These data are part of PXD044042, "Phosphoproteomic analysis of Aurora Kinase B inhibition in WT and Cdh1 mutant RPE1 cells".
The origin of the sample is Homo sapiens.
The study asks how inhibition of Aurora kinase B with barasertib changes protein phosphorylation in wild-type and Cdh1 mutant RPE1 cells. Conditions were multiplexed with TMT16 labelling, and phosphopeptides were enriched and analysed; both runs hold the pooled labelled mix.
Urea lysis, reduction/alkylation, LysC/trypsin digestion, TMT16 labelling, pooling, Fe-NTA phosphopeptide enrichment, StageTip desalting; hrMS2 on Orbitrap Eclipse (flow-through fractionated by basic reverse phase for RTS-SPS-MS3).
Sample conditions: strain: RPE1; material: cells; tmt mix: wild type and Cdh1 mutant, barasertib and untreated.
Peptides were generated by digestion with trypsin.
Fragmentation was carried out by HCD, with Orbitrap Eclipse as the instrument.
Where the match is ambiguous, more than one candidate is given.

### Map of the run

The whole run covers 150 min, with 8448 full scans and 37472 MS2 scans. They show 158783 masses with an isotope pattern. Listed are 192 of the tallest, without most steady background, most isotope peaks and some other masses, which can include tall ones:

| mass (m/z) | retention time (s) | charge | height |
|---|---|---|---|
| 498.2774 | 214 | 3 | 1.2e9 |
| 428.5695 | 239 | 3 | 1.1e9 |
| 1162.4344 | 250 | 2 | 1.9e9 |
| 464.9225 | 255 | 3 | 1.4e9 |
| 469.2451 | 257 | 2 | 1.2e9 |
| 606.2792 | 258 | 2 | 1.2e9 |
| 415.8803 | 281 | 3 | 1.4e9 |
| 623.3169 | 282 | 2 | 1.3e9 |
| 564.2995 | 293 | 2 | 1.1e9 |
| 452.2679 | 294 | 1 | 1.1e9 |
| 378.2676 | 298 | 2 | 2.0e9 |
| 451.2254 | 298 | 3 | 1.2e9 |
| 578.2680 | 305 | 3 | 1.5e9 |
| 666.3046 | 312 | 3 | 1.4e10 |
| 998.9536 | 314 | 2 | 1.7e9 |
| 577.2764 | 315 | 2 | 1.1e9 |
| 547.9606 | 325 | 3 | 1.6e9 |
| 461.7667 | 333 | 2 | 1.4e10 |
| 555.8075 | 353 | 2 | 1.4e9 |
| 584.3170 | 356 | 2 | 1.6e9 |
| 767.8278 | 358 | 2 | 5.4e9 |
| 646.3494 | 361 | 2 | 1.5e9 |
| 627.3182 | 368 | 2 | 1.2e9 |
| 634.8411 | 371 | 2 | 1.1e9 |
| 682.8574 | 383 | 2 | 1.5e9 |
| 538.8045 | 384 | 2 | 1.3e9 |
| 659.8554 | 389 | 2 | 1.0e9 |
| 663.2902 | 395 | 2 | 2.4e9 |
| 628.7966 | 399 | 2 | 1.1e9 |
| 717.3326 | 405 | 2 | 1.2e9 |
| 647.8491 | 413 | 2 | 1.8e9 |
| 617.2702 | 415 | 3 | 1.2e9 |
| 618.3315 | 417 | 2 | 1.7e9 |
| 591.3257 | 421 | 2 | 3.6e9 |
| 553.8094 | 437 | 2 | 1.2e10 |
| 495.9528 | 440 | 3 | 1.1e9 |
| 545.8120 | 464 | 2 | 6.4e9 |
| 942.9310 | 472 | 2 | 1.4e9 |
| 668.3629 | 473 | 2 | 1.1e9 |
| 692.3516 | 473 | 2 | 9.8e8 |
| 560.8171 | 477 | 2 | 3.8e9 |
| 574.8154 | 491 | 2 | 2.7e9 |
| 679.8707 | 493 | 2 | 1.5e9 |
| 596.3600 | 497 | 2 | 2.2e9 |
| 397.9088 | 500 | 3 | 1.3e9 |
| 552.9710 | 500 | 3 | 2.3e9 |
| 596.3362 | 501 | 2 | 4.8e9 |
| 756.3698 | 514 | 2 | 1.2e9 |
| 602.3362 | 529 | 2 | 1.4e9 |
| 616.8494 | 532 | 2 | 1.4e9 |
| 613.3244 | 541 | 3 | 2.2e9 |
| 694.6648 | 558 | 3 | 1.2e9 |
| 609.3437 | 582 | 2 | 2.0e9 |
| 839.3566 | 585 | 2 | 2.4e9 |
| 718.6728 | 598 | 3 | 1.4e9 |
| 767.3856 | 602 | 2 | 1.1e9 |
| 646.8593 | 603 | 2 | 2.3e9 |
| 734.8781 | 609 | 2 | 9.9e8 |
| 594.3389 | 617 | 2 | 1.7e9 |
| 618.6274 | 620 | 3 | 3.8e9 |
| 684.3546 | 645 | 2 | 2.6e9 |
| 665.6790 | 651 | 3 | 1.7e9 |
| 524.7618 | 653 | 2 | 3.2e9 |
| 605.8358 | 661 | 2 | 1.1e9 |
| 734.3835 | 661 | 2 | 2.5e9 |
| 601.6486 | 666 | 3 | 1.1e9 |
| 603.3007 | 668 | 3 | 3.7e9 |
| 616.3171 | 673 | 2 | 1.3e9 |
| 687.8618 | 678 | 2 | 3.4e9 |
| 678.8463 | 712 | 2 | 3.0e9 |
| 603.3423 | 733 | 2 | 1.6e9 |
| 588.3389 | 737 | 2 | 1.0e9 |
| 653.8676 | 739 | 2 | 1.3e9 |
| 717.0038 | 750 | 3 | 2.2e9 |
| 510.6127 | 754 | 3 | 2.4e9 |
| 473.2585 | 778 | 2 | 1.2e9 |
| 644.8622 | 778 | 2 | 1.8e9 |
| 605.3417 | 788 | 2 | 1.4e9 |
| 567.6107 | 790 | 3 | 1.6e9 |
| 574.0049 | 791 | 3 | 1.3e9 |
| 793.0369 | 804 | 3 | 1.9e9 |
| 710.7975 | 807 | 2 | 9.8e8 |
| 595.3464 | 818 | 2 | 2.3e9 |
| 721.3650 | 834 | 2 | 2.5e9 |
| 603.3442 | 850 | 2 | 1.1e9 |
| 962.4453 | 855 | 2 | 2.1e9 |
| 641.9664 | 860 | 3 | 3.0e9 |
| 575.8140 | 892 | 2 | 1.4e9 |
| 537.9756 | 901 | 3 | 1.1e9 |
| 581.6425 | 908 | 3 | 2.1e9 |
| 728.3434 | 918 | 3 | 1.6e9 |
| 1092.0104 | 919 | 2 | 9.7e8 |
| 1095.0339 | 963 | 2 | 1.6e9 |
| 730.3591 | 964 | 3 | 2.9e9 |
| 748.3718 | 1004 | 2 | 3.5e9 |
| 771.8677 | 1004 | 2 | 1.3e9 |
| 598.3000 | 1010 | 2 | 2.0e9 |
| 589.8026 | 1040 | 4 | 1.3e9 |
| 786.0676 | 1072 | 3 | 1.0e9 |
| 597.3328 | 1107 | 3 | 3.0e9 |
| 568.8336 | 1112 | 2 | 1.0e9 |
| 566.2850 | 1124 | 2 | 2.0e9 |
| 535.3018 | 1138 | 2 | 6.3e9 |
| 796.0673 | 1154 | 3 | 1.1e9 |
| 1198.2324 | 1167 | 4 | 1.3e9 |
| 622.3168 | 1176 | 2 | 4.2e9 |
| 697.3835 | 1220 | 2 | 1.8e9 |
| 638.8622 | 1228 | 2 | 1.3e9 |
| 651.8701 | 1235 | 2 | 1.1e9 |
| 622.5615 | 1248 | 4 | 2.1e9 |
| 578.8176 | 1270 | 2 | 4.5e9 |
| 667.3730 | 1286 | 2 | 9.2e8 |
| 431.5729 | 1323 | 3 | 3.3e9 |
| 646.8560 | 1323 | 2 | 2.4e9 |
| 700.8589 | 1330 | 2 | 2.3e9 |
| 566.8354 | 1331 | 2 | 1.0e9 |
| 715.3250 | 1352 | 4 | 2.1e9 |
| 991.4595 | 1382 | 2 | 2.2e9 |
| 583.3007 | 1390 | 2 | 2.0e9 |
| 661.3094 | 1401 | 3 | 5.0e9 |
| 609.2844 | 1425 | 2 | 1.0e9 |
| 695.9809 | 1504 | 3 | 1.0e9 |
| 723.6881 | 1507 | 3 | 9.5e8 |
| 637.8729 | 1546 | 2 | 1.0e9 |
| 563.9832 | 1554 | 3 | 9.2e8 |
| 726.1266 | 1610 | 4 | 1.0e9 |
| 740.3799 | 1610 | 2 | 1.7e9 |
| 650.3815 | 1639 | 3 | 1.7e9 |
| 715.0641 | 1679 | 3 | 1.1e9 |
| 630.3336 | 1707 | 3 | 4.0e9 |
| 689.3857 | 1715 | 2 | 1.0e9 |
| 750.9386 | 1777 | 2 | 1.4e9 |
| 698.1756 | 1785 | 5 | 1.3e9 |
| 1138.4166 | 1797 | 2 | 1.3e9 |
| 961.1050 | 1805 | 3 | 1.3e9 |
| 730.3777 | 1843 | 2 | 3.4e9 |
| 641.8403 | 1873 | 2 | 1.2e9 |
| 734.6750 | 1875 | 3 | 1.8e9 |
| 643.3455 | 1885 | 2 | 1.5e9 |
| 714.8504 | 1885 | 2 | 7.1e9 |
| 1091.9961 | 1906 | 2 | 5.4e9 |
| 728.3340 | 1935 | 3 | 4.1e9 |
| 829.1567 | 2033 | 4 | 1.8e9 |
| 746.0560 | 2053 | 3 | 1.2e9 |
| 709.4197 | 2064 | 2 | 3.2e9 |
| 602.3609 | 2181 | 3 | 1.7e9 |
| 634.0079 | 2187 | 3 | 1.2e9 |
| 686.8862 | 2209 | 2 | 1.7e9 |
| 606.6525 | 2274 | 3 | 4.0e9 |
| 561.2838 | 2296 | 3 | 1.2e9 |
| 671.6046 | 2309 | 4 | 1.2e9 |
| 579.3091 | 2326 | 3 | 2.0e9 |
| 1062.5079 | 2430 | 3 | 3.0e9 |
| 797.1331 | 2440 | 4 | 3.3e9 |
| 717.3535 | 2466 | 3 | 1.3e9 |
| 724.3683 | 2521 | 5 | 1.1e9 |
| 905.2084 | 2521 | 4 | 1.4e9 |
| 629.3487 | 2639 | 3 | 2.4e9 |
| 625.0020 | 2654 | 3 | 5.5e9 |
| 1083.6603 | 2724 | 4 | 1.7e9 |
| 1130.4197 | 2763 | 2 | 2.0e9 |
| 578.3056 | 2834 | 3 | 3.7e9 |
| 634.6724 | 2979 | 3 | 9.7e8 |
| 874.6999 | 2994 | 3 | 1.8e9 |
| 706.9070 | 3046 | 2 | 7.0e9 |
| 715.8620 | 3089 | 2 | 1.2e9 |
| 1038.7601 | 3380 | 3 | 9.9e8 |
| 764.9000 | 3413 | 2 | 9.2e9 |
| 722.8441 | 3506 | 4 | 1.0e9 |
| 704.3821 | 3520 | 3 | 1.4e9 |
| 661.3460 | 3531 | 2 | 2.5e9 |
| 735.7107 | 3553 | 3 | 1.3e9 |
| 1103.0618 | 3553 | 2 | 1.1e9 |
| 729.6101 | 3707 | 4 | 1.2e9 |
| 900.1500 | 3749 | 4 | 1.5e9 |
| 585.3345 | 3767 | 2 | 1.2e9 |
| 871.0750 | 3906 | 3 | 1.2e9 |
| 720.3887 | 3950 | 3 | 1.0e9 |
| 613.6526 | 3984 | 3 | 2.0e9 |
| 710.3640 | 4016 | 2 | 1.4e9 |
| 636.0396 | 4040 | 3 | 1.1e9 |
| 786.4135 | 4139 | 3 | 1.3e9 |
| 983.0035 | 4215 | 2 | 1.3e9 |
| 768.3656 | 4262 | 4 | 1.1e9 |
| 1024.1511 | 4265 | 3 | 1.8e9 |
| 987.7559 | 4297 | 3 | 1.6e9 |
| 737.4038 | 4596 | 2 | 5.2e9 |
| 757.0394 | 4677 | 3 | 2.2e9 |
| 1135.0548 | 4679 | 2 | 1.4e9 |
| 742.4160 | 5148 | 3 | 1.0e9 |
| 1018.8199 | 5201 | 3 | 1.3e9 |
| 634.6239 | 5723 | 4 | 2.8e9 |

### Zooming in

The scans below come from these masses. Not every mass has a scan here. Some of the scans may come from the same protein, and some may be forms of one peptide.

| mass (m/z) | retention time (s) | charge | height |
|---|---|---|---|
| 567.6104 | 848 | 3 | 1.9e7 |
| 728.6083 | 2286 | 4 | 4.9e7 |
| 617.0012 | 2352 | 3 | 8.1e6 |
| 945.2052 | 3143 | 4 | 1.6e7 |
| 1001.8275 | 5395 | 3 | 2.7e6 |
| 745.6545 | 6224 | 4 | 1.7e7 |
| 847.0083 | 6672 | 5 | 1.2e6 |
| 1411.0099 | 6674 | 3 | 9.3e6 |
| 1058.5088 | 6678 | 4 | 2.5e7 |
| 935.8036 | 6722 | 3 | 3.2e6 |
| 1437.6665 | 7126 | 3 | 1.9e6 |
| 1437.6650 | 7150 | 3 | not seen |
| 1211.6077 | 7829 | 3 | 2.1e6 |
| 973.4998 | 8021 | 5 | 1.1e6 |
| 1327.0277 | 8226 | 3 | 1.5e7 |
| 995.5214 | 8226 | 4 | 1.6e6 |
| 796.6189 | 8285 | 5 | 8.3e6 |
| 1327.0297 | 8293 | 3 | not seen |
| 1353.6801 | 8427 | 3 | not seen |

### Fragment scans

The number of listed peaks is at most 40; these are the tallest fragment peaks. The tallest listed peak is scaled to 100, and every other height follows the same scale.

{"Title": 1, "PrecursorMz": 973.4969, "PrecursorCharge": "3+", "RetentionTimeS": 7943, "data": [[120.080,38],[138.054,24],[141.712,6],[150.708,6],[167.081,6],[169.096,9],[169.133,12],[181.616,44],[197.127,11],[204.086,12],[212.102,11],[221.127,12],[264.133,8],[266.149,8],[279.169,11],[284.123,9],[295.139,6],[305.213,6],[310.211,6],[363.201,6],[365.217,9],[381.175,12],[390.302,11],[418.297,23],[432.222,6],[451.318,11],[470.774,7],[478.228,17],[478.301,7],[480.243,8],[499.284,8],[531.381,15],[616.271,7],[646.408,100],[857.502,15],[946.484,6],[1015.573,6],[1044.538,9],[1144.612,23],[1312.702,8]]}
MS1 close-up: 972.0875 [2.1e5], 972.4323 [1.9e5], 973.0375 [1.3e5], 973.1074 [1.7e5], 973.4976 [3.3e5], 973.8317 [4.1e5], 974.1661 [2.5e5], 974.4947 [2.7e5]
Peak assignments:
- y2 +FL, 279.169
- y9, 946.484
- b1 +[+304.2071]-I, 418.297
- b2 +L, 531.381
- b3 +D, 646.408
- b5 +PN, 857.502
- b7 +TG, 1015.573
- b8 +E, 1144.612
- b10 +PA, 1312.702
- a1, 390.302
- internal-PA, 169.096
- internal-PV-CO, 169.133
- internal-PV, 197.127
- internal-PN, 212.102
- internal-PAP, 266.149
- internal-GEP, 284.123
- internal-PVL, 310.211
- internal-PPPA, 363.201
- internal-PAPV, 365.217
- internal-PPAD, 381.175
- internal-PPPAD, 478.228
- internal-PAPVL, 478.301
- internal-PPADV, 480.243
- imm F, 120.080
- cleaved tag, 305.213
Top candidate: [+304.2071]-ILDPNTGEPAPVLSS[+79.9663]PPPADVSTFL 70% or [+304.2071]-ILDPNTGEPAPVLS[+79.9663]SPPPADVSTFL 15%
The site of the modification is ambiguous.
Protein: Ran GTPase-activating protein 1 (RANGAP1, P46060)

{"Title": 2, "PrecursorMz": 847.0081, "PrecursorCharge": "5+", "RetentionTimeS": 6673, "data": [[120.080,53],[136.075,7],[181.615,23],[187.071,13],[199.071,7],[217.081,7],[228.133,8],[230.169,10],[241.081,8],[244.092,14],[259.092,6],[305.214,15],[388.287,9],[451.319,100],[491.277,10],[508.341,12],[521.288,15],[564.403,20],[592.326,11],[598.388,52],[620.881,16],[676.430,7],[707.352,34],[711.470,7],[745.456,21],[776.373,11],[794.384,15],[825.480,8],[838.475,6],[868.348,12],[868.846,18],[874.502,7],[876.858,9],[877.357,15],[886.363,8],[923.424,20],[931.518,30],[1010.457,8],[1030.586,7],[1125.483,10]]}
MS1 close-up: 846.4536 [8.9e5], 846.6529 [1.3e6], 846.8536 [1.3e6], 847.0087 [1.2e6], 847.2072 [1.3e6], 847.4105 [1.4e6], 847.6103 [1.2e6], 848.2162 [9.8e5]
Peak assignments:
- y1 +K[+304.2071], 451.319
- y2 +F, 598.388
- y3 +F, 745.456
- y4 +E, 874.502
- y5 +G, 931.518
- y6 +V, 1030.586
- b2 +[+304.2071]-TD, 521.288
- b3 +A, 592.326
- b4 +D, 707.352
- b5 +S, 794.384
- b6 +E, 923.424
- b7 +S, 1010.457
- b8 +D, 1125.483
- b5-H2O, 776.373
- internal-DA, 187.071
- internal-SE-H2O, 199.071
- internal-SE, 217.081
- internal-VQ, 228.133
- internal-DQ, 244.092
- imm F, 120.080
- cleaved tag, 305.214
Top candidate: [+304.2071]-TDADSESDNSDNNTIFVQGLGEGVSTDQVGEFFK[+304.2071] 90%
Protein: TATA-binding protein-associated factor 2N (TAF15, Q92804)

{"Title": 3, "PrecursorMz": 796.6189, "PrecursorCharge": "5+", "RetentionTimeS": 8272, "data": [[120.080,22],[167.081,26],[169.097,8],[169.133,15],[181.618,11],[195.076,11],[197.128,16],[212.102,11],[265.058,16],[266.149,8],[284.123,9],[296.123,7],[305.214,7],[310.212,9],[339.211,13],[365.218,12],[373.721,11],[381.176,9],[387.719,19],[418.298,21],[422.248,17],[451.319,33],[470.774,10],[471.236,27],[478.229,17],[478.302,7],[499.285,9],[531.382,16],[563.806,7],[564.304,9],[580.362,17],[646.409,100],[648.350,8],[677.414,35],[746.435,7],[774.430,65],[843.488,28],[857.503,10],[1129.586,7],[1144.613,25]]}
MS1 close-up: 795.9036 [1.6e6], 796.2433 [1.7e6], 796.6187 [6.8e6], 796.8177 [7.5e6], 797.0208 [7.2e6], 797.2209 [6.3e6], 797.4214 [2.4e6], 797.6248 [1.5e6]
Peak assignments:
- y1 +K[+304.2071], 451.319
- y2 +E, 580.362
- y3 +P, 677.414
- y3^2, 339.211
- y5^2 +PS[+79.9663], 471.236
- b1 +[+304.2071]-I, 418.298
- b2 +L, 531.382
- b3 +D, 646.409
- b5 +PN, 857.503
- b8 +TGE, 1144.613
- y4-H3PO4, 746.435
- y4-H3PO4^2, 373.721
- y5-H3PO4, 843.488
- y5-H3PO4^2, 422.248
- internal-PA, 169.097
- internal-PV-CO, 169.133
- internal-PV, 197.128
- internal-PN, 212.102
- internal-PS[+79.9663], 265.058
- internal-PAP, 266.149
- internal-GEP, 284.123
- internal-PVL, 310.212
- internal-PAPV, 365.218
- internal-PPAD, 381.176
- internal-PPPAD, 478.229
- internal-PAPVL, 478.302
- imm F, 120.080
- cleaved tag, 305.214
Top candidate: [+304.2071]-ILDPNTGEPAPVLSSPPPADVSTFLAFPS[+79.9663]PEK[+304.2071] 90%
Protein: Ran GTPase-activating protein 1 (RANGAP1, P46060)

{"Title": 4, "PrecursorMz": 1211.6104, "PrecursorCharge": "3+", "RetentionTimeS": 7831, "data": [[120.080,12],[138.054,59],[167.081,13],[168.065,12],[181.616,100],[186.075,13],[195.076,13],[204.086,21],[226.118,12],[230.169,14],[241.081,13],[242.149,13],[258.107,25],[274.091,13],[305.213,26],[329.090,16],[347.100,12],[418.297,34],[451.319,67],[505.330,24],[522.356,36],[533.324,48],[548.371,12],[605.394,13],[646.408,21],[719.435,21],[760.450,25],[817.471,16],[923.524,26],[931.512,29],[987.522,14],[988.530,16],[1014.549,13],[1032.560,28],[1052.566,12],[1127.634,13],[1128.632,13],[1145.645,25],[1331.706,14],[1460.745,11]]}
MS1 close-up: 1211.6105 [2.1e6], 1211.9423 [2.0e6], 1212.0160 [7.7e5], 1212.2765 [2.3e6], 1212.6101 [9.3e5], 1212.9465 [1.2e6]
Peak assignments:
- y1 +K[+304.2071], 451.319
- y2 +A, 522.356
- y6, 987.522
- b1 +[+304.2071]-L, 418.297
- b2 +D, 533.324
- b3 +L, 646.408
- b4 +N, 760.450
- b5 +G, 817.471
- b6 +N, 931.512
- b7 +T, 1032.560
- b8 +L, 1145.645
- b10 +GE, 1331.706
- b11 +E, 1460.745
- y3-CH4SO, 605.394
- y4-CH4SO, 719.435
- y6-CH4SO, 923.524
- y7-CH4SO, 1052.566
- b7-H2O, 1014.549
- b8-H2O, 1127.634
- a2, 505.330
- internal-QL, 242.149
- internal-EQ, 258.107
- internal-EGC[+57.0215]-H2O, 329.090
- internal-EGC[+57.0215], 347.100
- imm F, 120.080
- cleaved tag, 305.213
- y6 isotope, 988.530
- b8-H2O isotope, 1128.632
Top candidate: [+304.2071]-LDLNGNTLGEEGC[+57.0215]EQLQEVLEGFNM[+15.9949]AK[+304.2071] 99%
Protein: Ran GTPase-activating protein 1 (RANGAP1, P46060)

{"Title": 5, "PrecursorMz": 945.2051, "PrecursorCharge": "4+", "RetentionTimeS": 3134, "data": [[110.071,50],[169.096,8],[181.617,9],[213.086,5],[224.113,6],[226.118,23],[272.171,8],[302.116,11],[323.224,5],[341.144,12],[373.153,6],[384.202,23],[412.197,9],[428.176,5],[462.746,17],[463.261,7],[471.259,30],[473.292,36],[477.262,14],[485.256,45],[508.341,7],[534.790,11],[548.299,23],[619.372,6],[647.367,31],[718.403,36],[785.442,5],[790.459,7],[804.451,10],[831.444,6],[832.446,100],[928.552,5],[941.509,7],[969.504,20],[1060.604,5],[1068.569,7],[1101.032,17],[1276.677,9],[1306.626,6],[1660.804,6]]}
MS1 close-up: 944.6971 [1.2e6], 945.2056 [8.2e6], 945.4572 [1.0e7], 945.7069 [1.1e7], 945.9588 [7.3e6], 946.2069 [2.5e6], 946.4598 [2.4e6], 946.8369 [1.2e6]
Peak assignments:
- y2 +PR, 272.171
- y6^2, 473.292
- y7 +D, 1060.604
- y9 +SE, 1276.677
- b2 +[+304.2071]-GD, 477.262
- b3 +A, 548.299
- b4 +V, 647.367
- b5 +A, 718.403
- b6 +N, 832.446
- b7 +H, 969.504
- b7^2, 485.256
- b8 +V, 1068.569
- b8^2, 534.790
- y6-NH3, 928.552
- y13-H3PO4, 1660.804
- y18-H3PO4^2, 1101.032
- y22-H3PO4^2, 1306.626
- a4, 619.372
- a6, 804.451
- a7, 941.509
- internal-PA, 169.096
- internal-PD, 213.086
- internal-PAG, 226.118
- internal-PDQ, 341.144
- internal-PAGW, 412.197
- internal-PDQS, 428.176
- imm H, 110.071
Top candidate: [+304.2071]-GDAVANHVPAGWPDQSLAES[+79.9663]DSEDPSGK[+304.2071]PR 70% or [+304.2071]-GDAVANHVPAGWPDQS[+79.9663]LAESDSEDPSGK[+304.2071]PR 15%
The site of the modification is ambiguous.
Protein: Cadherin EGF LAG seven-pass G-type receptor 1 (CELSR1, Q9NYQ6)

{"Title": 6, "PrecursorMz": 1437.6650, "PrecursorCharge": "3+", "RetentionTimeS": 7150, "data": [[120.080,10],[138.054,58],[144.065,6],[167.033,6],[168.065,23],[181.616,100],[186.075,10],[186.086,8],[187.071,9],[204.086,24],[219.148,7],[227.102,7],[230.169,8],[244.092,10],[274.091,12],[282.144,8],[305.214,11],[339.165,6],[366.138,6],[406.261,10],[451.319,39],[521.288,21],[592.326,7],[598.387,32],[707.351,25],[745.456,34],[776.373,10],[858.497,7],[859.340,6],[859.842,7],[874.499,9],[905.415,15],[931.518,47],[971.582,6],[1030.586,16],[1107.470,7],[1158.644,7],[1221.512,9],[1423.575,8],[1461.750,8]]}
Relative to scan 2, this peptide measures about 79.97 Da heavier. Recurring here: that scan's b3, b4, y1, y2, y3, y4, y5 and y6.
Peak assignments:
- y1 +K[+304.2071], 451.319
- y2 +F, 598.387
- y3 +F, 745.456
- y4 +E, 874.499
- y5 +G, 931.518
- y6 +V, 1030.586
- y7 +Q, 1158.644
- y10 +STD, 1461.750
- b1 +[+304.2071]-T, 406.261
- b2 +D, 521.288
- b3 +A, 592.326
- b4 +D, 707.351
- b5-H3PO4, 776.373
- b6-H3PO4, 905.415
- b8-H3PO4, 1107.470
- b9-H3PO4, 1221.512
- b11-H3PO4, 1423.575
- internal-QG, 186.086
- internal-DA, 187.071
- internal-DQ, 244.092
- imm F, 120.080
- cleaved tag, 305.214
Top candidate: [+304.2071]-TDADS[+79.9663]ESDNSDNNTIFVQGLGEGVSTDQVGEFFK[+304.2071] 80% or [+304.2071]-TDADSES[+79.9663]DNSDNNTIFVQGLGEGVSTDQVGEFFK[+304.2071] 15%
The site of the modification is ambiguous.
Protein: TATA-binding protein-associated factor 2N (TAF15, Q92804)

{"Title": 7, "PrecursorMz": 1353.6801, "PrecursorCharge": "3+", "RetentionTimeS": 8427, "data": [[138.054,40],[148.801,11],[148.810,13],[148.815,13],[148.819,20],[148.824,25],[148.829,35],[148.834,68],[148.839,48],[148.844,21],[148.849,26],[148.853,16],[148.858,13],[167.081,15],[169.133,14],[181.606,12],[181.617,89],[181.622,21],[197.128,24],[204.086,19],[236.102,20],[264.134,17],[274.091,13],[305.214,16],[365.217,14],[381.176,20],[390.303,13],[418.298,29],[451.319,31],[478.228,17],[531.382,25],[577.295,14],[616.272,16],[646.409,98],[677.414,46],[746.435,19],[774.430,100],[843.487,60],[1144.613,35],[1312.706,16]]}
Compared with scan 3, the neutral mass is about 79.96 Da heavier. Shared peaks include that scan's b1, b2, b3, b8, y1 and y3.
Peak assignments:
- y1 +K[+304.2071], 451.319
- y3 +PE, 677.414
- b1 +[+304.2071]-I, 418.298
- b2 +L, 531.382
- b3 +D, 646.409
- b8, 1144.613
- b10 +PA, 1312.706
- y4-H3PO4, 746.435
- y5-H3PO4, 843.487
- a1, 390.303
- internal-PAPV, 365.217
- internal-PPAD, 381.176
- internal-PPPAD, 478.228
- internal-PPPADV, 577.295
- cleaved tag, 305.214
Top candidate: [+304.2071]-ILDPNTGEPAPVLSS[+79.9663]PPPADVSTFLAFPS[+79.9663]PEK[+304.2071] 50% or [+304.2071]-ILDPNTGEPAPVLSSPPPADVS[+79.9663]TFLAFPS[+79.9663]PEK[+304.2071] 15% or [+304.2071]-ILDPNTGEPAPVLS[+79.9663]SPPPADVSTFLAFPS[+79.9663]PEK[+304.2071] 15% or [+304.2071]-ILDPNTGEPAPVLSSPPPADVST[+79.9663]FLAFPS[+79.9663]PEK[+304.2071] 10%
The site of the modification is ambiguous.
Protein: Ran GTPase-activating protein 1 (RANGAP1, P46060)

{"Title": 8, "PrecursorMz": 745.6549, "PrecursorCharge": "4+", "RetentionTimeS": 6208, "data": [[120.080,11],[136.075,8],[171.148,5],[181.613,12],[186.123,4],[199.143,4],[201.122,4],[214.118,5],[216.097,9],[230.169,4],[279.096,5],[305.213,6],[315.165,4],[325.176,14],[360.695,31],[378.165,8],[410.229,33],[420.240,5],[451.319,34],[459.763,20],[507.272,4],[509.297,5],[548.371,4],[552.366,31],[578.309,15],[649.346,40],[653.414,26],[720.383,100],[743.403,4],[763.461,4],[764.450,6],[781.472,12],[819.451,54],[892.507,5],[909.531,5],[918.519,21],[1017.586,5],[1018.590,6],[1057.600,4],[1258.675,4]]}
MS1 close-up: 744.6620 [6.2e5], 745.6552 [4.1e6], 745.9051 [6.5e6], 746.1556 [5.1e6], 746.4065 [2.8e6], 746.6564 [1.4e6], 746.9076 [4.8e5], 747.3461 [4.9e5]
Peak assignments:
- y1 +K[+304.2071], 451.319
- y2 +T, 552.366
- y3 +T, 653.414
- y4 +Q, 781.472
- y5 +Q, 909.531
- b1 +[+304.2071]-D, 420.240
- b2 +S, 507.272
- b3 +A, 578.309
- b4 +A, 649.346
- b5 +A, 720.383
- b6 +V, 819.451
- b7 +V, 918.519
- b8 +V, 1017.586
- y4-H2O, 763.461
- y4-NH3, 764.450
- y5-NH3, 892.507
- internal-VV-CO, 171.148
- internal-NV-CO, 186.123
- internal-VV, 199.143
- internal-NV, 214.118
- internal-TN, 216.097
- internal-YD, 279.096
- internal-TNV, 315.165
- internal-VYD, 378.165
- imm F, 120.080
- imm Y, 136.075
- cleaved tag, 305.213
- b8 isotope, 1018.590
Top candidate: [+304.2071]-DSAAAVVVYDITNVNSFQQTTK[+304.2071] 99%
Protein: Ras-related protein Rab-6C (RAB6C, Q9H0N0) (or a close relative)

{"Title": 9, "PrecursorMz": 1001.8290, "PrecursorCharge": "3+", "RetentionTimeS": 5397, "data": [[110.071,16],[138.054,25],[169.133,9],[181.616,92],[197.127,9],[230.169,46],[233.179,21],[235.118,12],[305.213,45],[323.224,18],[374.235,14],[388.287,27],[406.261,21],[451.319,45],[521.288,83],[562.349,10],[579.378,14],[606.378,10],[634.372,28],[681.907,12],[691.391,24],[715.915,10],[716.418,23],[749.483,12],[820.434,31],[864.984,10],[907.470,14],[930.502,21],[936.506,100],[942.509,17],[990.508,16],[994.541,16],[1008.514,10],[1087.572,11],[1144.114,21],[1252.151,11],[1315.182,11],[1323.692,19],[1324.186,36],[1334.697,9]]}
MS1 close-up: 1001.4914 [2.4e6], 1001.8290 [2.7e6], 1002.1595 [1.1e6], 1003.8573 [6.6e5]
Peak assignments:
- y1 +K[+304.2071], 451.319
- y2 +Q, 579.378
- y4 +GI, 749.483
- b1 +[+304.2071]-T, 406.261
- b2 +D, 521.288
- b3 +L, 634.372
- b4 +G, 691.391
- b5 +E, 820.434
- b6 +S, 907.470
- b7 +T, 1008.514
- y2-NH3, 562.349
- y10-H3PO4^2, 715.915
- b7-H2O, 990.508
- a3, 606.378
- cleaved tag, 305.213
- y10-H3PO4^2 isotope, 716.418
Top candidate: [+304.2071]-TDLGESTAS[+79.9663]LDS[+79.9663]IVRDEGIQK[+304.2071] with an M+1 precursor 95%
Protein: Cadherin EGF LAG seven-pass G-type receptor 1 (CELSR1, Q9NYQ6)

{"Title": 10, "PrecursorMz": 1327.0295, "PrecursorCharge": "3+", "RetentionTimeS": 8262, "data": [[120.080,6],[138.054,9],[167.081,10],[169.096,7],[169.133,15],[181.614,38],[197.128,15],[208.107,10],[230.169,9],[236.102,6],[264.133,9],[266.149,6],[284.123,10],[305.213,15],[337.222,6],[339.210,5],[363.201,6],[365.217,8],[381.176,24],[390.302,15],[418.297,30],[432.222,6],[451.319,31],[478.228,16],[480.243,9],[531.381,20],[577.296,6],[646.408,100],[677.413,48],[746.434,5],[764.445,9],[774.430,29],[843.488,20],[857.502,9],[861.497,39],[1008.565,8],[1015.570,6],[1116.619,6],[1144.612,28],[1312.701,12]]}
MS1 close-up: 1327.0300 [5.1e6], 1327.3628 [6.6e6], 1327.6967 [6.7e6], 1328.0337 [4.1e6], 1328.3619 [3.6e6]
Same neutral mass as scan 3, in a different charge state and at about the same time. A modification may sit on another residue here, which would move the fragments between the two sites. Recurring here: that scan's b1, b2, b3, b5, b8, y1, y3 and y3^2.
Peak assignments:
- y1 +K[+304.2071], 451.319
- y3 +PE, 677.413
- y3^2, 339.210
- y4 +S, 764.445
- y5 +P, 861.497
- y6 +F, 1008.565
- b1 +[+304.2071]-I, 418.297
- b2 +L, 531.381
- b3 +D, 646.408
- b5 +PN, 857.502
- b7 +TG, 1015.570
- b8 +E, 1144.612
- b10 +PA, 1312.701
- y4-H2O, 746.434
- y5-H2O, 843.488
- a1, 390.302
- a8, 1116.619
- internal-PA, 169.096
- internal-PV-CO, 169.133
- internal-PV, 197.128
- internal-PAP, 266.149
- internal-GEP, 284.123
- internal-PPPA, 363.201
- internal-PAPV, 365.217
- internal-PPAD, 381.176
- internal-PPPAD, 478.228
- internal-PPADV, 480.243
- internal-PPPADV, 577.296
- imm F, 120.080
- cleaved tag, 305.213
Top candidate: [+304.2071]-ILDPNTGEPAPVLSS[+79.9663]PPPADVSTFLAFPSPEK[+304.2071] 50% or [+304.2071]-ILDPNTGEPAPVLSSPPPADVS[+79.9663]TFLAFPSPEK[+304.2071] 15% or [+304.2071]-ILDPNTGEPAPVLS[+79.9663]SPPPADVSTFLAFPSPEK[+304.2071] 15% or [+304.2071]-ILDPNTGEPAPVLSSPPPADVST[+79.9663]FLAFPSPEK[+304.2071] 10%
The site of the modification is ambiguous.
Protein: Ran GTPase-activating protein 1 (RANGAP1, P46060)

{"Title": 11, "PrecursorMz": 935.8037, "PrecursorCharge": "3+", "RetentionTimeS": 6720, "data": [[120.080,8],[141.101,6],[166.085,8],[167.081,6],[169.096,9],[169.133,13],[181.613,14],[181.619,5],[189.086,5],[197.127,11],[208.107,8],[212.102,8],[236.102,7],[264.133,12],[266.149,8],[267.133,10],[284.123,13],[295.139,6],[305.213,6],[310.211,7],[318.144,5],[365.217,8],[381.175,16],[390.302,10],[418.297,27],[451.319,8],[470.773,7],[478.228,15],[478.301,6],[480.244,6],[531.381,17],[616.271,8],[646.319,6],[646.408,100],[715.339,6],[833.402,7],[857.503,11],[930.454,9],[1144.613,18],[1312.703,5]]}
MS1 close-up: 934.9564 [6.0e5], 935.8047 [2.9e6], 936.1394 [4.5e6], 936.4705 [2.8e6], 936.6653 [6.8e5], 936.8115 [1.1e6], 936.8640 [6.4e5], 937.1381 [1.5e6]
Relative to scan 3, this peptide measures about 1173.67 Da lighter. The peaks in common include that scan's b1, b2, b3, b5 and b8.
Peak assignments:
- y1 +F, 166.085
- y2 +T, 267.133
- y8, 833.402
- y9 +P, 930.454
- b1 +[+304.2071]-I, 418.297
- b2 +L, 531.381
- b3 +D, 646.408
- b5 +PN, 857.503
- b8 +TGE, 1144.613
- b10 +PA, 1312.703
- a1, 390.302
- internal-PA-CO, 141.101
- internal-PA, 169.096
- internal-PV-CO, 169.133
- internal-ST, 189.086
- internal-PV, 197.127
- internal-PN, 212.102
- internal-PAP, 266.149
- internal-GEP, 284.123
- internal-PVL, 310.211
- internal-PAPV, 365.217
- internal-PPAD, 381.175
- internal-PPPAD, 478.228
- internal-PAPVL, 478.301
- internal-PPADV, 480.244
- imm F, 120.080
- cleaved tag, 305.213
Top candidate: [+304.2071]-ILDPNTGEPAPVLSS[+79.9663]PPPADVSTF 70% or [+304.2071]-ILDPNTGEPAPVLS[+79.9663]SPPPADVSTF 20%
The site of the modification is ambiguous.
Protein: Ran GTPase-activating protein 1 (RANGAP1, P46060)

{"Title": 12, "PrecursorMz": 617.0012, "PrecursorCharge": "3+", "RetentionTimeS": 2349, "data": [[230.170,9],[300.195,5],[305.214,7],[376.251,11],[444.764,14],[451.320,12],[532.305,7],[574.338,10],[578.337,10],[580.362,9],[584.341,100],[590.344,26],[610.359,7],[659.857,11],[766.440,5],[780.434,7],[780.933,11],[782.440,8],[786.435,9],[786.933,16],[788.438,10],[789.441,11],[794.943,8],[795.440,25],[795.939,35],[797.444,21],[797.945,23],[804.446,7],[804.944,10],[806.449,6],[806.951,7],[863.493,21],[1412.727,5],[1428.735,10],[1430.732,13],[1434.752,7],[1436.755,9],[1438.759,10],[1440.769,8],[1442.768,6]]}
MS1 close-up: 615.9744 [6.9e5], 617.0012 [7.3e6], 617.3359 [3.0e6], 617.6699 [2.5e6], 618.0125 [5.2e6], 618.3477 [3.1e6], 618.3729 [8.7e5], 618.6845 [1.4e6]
Peak assignments:
- y1 +K[+304.2071], 451.320
- y2 +E, 580.362
- y3 +W, 766.440
- y4 +P, 863.493
- y7^2 +LSR, 610.359
- b1 +[+304.2071]-A, 376.251
- b3-H3PO4, 532.305
- b6-H3PO4^2, 444.764
- parent-H3PO4^3, 584.341
- cleaved tag, 305.214
Top candidate: [+304.2071]-ASS[+79.9663]LSRPWEK[+304.2071] 60% or [+304.2071]-AS[+79.9663]SLSRPWEK[+304.2071] 35%
The site of the modification is ambiguous.
Protein: Pleckstrin homology domain-containing family O member 1 (PLEKHO1, Q53GL0)

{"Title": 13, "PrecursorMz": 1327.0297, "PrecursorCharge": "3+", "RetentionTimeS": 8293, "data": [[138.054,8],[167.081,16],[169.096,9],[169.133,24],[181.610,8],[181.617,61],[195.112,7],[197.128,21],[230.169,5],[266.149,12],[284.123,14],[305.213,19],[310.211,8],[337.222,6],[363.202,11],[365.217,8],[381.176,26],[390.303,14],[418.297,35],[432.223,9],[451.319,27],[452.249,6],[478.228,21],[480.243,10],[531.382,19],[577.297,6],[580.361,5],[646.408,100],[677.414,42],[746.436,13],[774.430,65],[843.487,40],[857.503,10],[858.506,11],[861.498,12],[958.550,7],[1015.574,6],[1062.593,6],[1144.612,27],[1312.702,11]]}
The same neutral mass as scan 3, in a different charge state and at about the same time. Recurring here: that scan's b1, b2, b3, b5, b8, y1, y2 and y3.
Peak assignments:
- y1 +K[+304.2071], 451.319
- y2 +E, 580.361
- y3 +P, 677.414
- b1 +[+304.2071]-I, 418.297
- b2 +L, 531.382
- b3 +D, 646.408
- b5 +PN, 857.503
- b6 +T, 958.550
- b7 +G, 1015.574
- b8 +E, 1144.612
- b10 +PA, 1312.702
- y4-H3PO4, 746.436
- y5-H3PO4, 843.487
- a1, 390.303
- internal-PA, 169.096
- internal-PV-CO, 169.133
- internal-PP, 195.112
- internal-PV, 197.128
- internal-PAP, 266.149
- internal-GEP, 284.123
- internal-PVL, 310.211
- internal-PPPA, 363.202
- internal-PAPV, 365.217
- internal-PPAD, 381.176
- internal-PPPAD, 478.228
- internal-PPADV, 480.243
- internal-PPPADV, 577.297
- cleaved tag, 305.213
Top candidate: [+304.2071]-ILDPNTGEPAPVLSSPPPADVSTFLAFPS[+79.9663]PEK[+304.2071] 85%
Protein: Ran GTPase-activating protein 1 (RANGAP1, P46060)

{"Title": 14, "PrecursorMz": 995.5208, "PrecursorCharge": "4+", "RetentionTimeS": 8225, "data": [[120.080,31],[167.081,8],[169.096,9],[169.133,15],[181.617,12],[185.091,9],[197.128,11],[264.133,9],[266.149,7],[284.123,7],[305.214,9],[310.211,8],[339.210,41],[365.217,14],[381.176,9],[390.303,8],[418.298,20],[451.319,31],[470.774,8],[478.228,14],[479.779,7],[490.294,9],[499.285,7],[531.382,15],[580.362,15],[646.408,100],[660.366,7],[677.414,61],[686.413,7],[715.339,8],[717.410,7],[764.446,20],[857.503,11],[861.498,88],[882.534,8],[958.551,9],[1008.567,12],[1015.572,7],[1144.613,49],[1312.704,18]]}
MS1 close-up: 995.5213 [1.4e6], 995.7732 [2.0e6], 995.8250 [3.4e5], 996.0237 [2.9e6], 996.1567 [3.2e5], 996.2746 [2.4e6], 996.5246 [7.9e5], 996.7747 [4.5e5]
The same neutral mass as scan 3, at another charge. A modification may sit on another residue here, which would move the fragments between the two sites. The peaks in common include scan 3's b2, b3, b5, b8, y1, y2, y3 and y3^2.
Peak assignments:
- y1 +K[+304.2071], 451.319
- y2 +E, 580.362
- y3 +P, 677.414
- y3^2, 339.210
- y4 +S, 764.446
- y5 +P, 861.498
- y6 +F, 1008.567
- b1 +[+304.2071]-I, 418.298
- b2 +L, 531.382
- b3 +D, 646.408
- b5 +PN, 857.503
- b6 +T, 958.551
- b7 +G, 1015.572
- b8 +E, 1144.613
- b10 +PA, 1312.704
- a1, 390.303
- internal-PS-H2O, 167.081
- internal-PA, 169.096
- internal-PV-CO, 169.133
- internal-PS, 185.091
- internal-PV, 197.128
- internal-PAP, 266.149
- internal-GEP, 284.123
- internal-PVL, 310.211
- internal-PAPV, 365.217
- internal-PPAD, 381.176
- internal-PPPAD, 478.228
- imm F, 120.080
- cleaved tag, 305.214
Top candidate: [+304.2071]-ILDPNTGEPAPVLSS[+79.9663]PPPADVSTFLAFPSPEK[+304.2071] 55% or [+304.2071]-ILDPNTGEPAPVLS[+79.9663]SPPPADVSTFLAFPSPEK[+304.2071] 15% or [+304.2071]-ILDPNTGEPAPVLSSPPPADVS[+79.9663]TFLAFPSPEK[+304.2071] 10% or [+304.2071]-ILDPNTGEPAPVLSSPPPADVST[+79.9663]FLAFPSPEK[+304.2071] 5%
The site of the modification is ambiguous.
Protein: Ran GTPase-activating protein 1 (RANGAP1, P46060)

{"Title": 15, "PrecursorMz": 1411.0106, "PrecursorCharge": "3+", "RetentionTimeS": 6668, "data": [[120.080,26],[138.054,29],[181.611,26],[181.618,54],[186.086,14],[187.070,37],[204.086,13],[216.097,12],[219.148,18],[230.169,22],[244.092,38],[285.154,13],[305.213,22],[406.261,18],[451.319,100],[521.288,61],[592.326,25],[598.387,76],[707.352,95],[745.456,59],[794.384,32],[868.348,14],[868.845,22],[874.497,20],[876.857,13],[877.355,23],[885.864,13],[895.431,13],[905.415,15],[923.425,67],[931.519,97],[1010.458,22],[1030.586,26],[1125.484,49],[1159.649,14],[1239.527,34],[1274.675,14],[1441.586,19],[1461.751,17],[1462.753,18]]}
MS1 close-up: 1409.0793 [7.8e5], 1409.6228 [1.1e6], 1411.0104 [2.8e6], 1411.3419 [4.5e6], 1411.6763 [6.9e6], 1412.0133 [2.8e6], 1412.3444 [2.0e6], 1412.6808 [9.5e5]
Same neutral mass as scan 2, at another charge and at about the same time. The peaks in common include that scan's b7, b8, y1, y2, y3, y4, y5 and y6.
Peak assignments:
- y1 +K[+304.2071], 451.319
- y2 +F, 598.387
- y3 +F, 745.456
- y4 +E, 874.497
- y5 +G, 931.519
- y6 +V, 1030.586
- y10, 1461.751
- b1 +[+304.2071]-T, 406.261
- b2 +D, 521.288
- b3 +A, 592.326
- b4 +D, 707.352
- b5 +S, 794.384
- b6 +E, 923.425
- b7 +S, 1010.458
- b8 +D, 1125.484
- b9 +N, 1239.527
- b11 +SD, 1441.586
- b6-H2O, 905.415
- a6, 895.431
- internal-QG, 186.086
- internal-DA, 187.070
- internal-NT, 216.097
- internal-DQ, 244.092
- internal-VQG, 285.154
- imm F, 120.080
- cleaved tag, 305.213
- y10 isotope, 1462.753
Top candidate: [+304.2071]-TDADSESDNSDNNTIFVQGLGEGVSTDQVGEFFK[+304.2071] 99%
Protein: TATA-binding protein-associated factor 2N (TAF15, Q92804)

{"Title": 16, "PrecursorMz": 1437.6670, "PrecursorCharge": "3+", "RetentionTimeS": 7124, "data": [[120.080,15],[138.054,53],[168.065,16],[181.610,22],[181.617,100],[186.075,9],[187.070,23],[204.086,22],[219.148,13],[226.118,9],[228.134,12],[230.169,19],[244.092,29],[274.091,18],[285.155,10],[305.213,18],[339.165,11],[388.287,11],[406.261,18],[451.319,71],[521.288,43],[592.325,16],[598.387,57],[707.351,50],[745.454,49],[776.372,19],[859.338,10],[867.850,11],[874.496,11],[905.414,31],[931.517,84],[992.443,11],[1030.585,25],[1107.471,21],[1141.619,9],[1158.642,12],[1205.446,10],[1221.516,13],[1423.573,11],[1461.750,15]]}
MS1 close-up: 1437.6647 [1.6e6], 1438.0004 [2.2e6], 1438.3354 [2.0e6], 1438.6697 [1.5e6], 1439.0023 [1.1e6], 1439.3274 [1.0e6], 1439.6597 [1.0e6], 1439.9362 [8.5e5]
Relative to scan 15, the neutral mass is about 79.97 Da heavier. The peaks in common include scan 15's b4, y1, y2, y3, y4, y5, y6 and y10. Moved by the same mass: that scan's b8 to 1205.446.
Peak assignments:
- y1 +K[+304.2071], 451.319
- y2 +F, 598.387
- y3 +F, 745.454
- y4 +E, 874.496
- y5 +G, 931.517
- y6 +V, 1030.585
- y7 +Q, 1158.642
- y10 +STD, 1461.750
- b1 +[+304.2071]-T, 406.261
- b2 +D, 521.288
- b3 +A, 592.325
- b4 +D, 707.351
- b8, 1205.446
- y7-NH3, 1141.619
- b5-H3PO4, 776.372
- b6-H3PO4, 905.414
- b7-H3PO4, 992.443
- b8-H3PO4, 1107.471
- b9-H3PO4, 1221.516
- b11-H3PO4, 1423.573
- internal-DA, 187.070
- internal-VQ, 228.134
- internal-DQ, 244.092
- internal-VQG, 285.155
- imm F, 120.080
- cleaved tag, 305.213
Top candidate: [+304.2071]-TDADS[+79.9663]ESDNSDNNTIFVQGLGEGVSTDQVGEFFK[+304.2071] 85% or [+304.2071]-TDADSES[+79.9663]DNSDNNTIFVQGLGEGVSTDQVGEFFK[+304.2071] 15%
The site of the modification is ambiguous.
Protein: TATA-binding protein-associated factor 2N (TAF15, Q92804)

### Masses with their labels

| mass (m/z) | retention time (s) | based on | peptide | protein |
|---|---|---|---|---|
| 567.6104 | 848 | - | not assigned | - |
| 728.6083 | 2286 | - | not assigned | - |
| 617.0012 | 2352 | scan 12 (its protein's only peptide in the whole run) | [+304.2071]-ASS[+79.9663]LSRPWEK[+304.2071] (site uncertain) | PLEKHO1 (rests on one peptide) |
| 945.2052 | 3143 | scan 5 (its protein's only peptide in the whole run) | [+304.2071]-GDAVANHVPAGWPDQSLAES[+79.9663]DSEDPSGK[+304.2071]PR (site uncertain) | CELSR1 (rests on one peptide) |
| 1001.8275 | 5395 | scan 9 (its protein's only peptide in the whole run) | [+304.2071]-TDLGESTAS[+79.9663]LDS[+79.9663]IVRDEGIQK[+304.2071] with an M+1 precursor | CELSR1 (rests on one peptide) |
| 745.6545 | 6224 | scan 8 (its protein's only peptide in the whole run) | [+304.2071]-DSAAAVVVYDITNVNSFQQTTK[+304.2071] | RAB6C (or a close relative) (rests on one peptide) |
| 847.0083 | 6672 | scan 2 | [+304.2071]-TDADSESDNSDNNTIFVQGLGEGVSTDQVGEFFK[+304.2071] | TAF15 |
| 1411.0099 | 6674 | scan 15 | [+304.2071]-TDADSESDNSDNNTIFVQGLGEGVSTDQVGEFFK[+304.2071] | TAF15 |
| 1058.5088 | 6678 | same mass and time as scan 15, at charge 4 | [+304.2071]-TDADSESDNSDNNTIFVQGLGEGVSTDQVGEFFK[+304.2071] | TAF15 |
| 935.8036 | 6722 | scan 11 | [+304.2071]-ILDPNTGEPAPVLSS[+79.9663]PPPADVSTF (site uncertain) | RANGAP1 |
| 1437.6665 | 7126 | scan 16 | [+304.2071]-TDADS[+79.9663]ESDNSDNNTIFVQGLGEGVSTDQVGEFFK[+304.2071] (site uncertain) | TAF15 |
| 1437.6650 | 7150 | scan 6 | [+304.2071]-TDADS[+79.9663]ESDNSDNNTIFVQGLGEGVSTDQVGEFFK[+304.2071] (site uncertain) | TAF15 |
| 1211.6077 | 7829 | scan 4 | [+304.2071]-LDLNGNTLGEEGC[+57.0215]EQLQEVLEGFNM[+15.9949]AK[+304.2071] | RANGAP1 |
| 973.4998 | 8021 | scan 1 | [+304.2071]-ILDPNTGEPAPVLSS[+79.9663]PPPADVSTFL (site uncertain) | RANGAP1 |
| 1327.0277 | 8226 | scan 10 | [+304.2071]-ILDPNTGEPAPVLSS[+79.9663]PPPADVSTFLAFPSPEK[+304.2071] (site uncertain) | RANGAP1 |
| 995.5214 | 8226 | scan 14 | [+304.2071]-ILDPNTGEPAPVLSS[+79.9663]PPPADVSTFLAFPSPEK[+304.2071] (site uncertain) | RANGAP1 |
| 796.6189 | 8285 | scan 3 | [+304.2071]-ILDPNTGEPAPVLSSPPPADVSTFLAFPS[+79.9663]PEK[+304.2071] | RANGAP1 |
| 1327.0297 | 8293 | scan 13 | [+304.2071]-ILDPNTGEPAPVLSSPPPADVSTFLAFPS[+79.9663]PEK[+304.2071] | RANGAP1 |
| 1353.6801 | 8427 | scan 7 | [+304.2071]-ILDPNTGEPAPVLSS[+79.9663]PPPADVSTFLAFPS[+79.9663]PEK[+304.2071] (site uncertain) | RANGAP1 |

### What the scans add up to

- Scans 1, 3, 4, 7, 10, 11, 13 and 14: 4 peptides of Ran GTPase-activating protein 1 (RANGAP1, P46060). These scans cover residues 326-352 and 414-445 of its 587 residues.
- Scans 5 and 9: 2 peptides of Cadherin EGF LAG seven-pass G-type receptor 1 (CELSR1, Q9NYQ6). These scans cover residues 2753-2773 and 2852-2881 of its 3014 residues.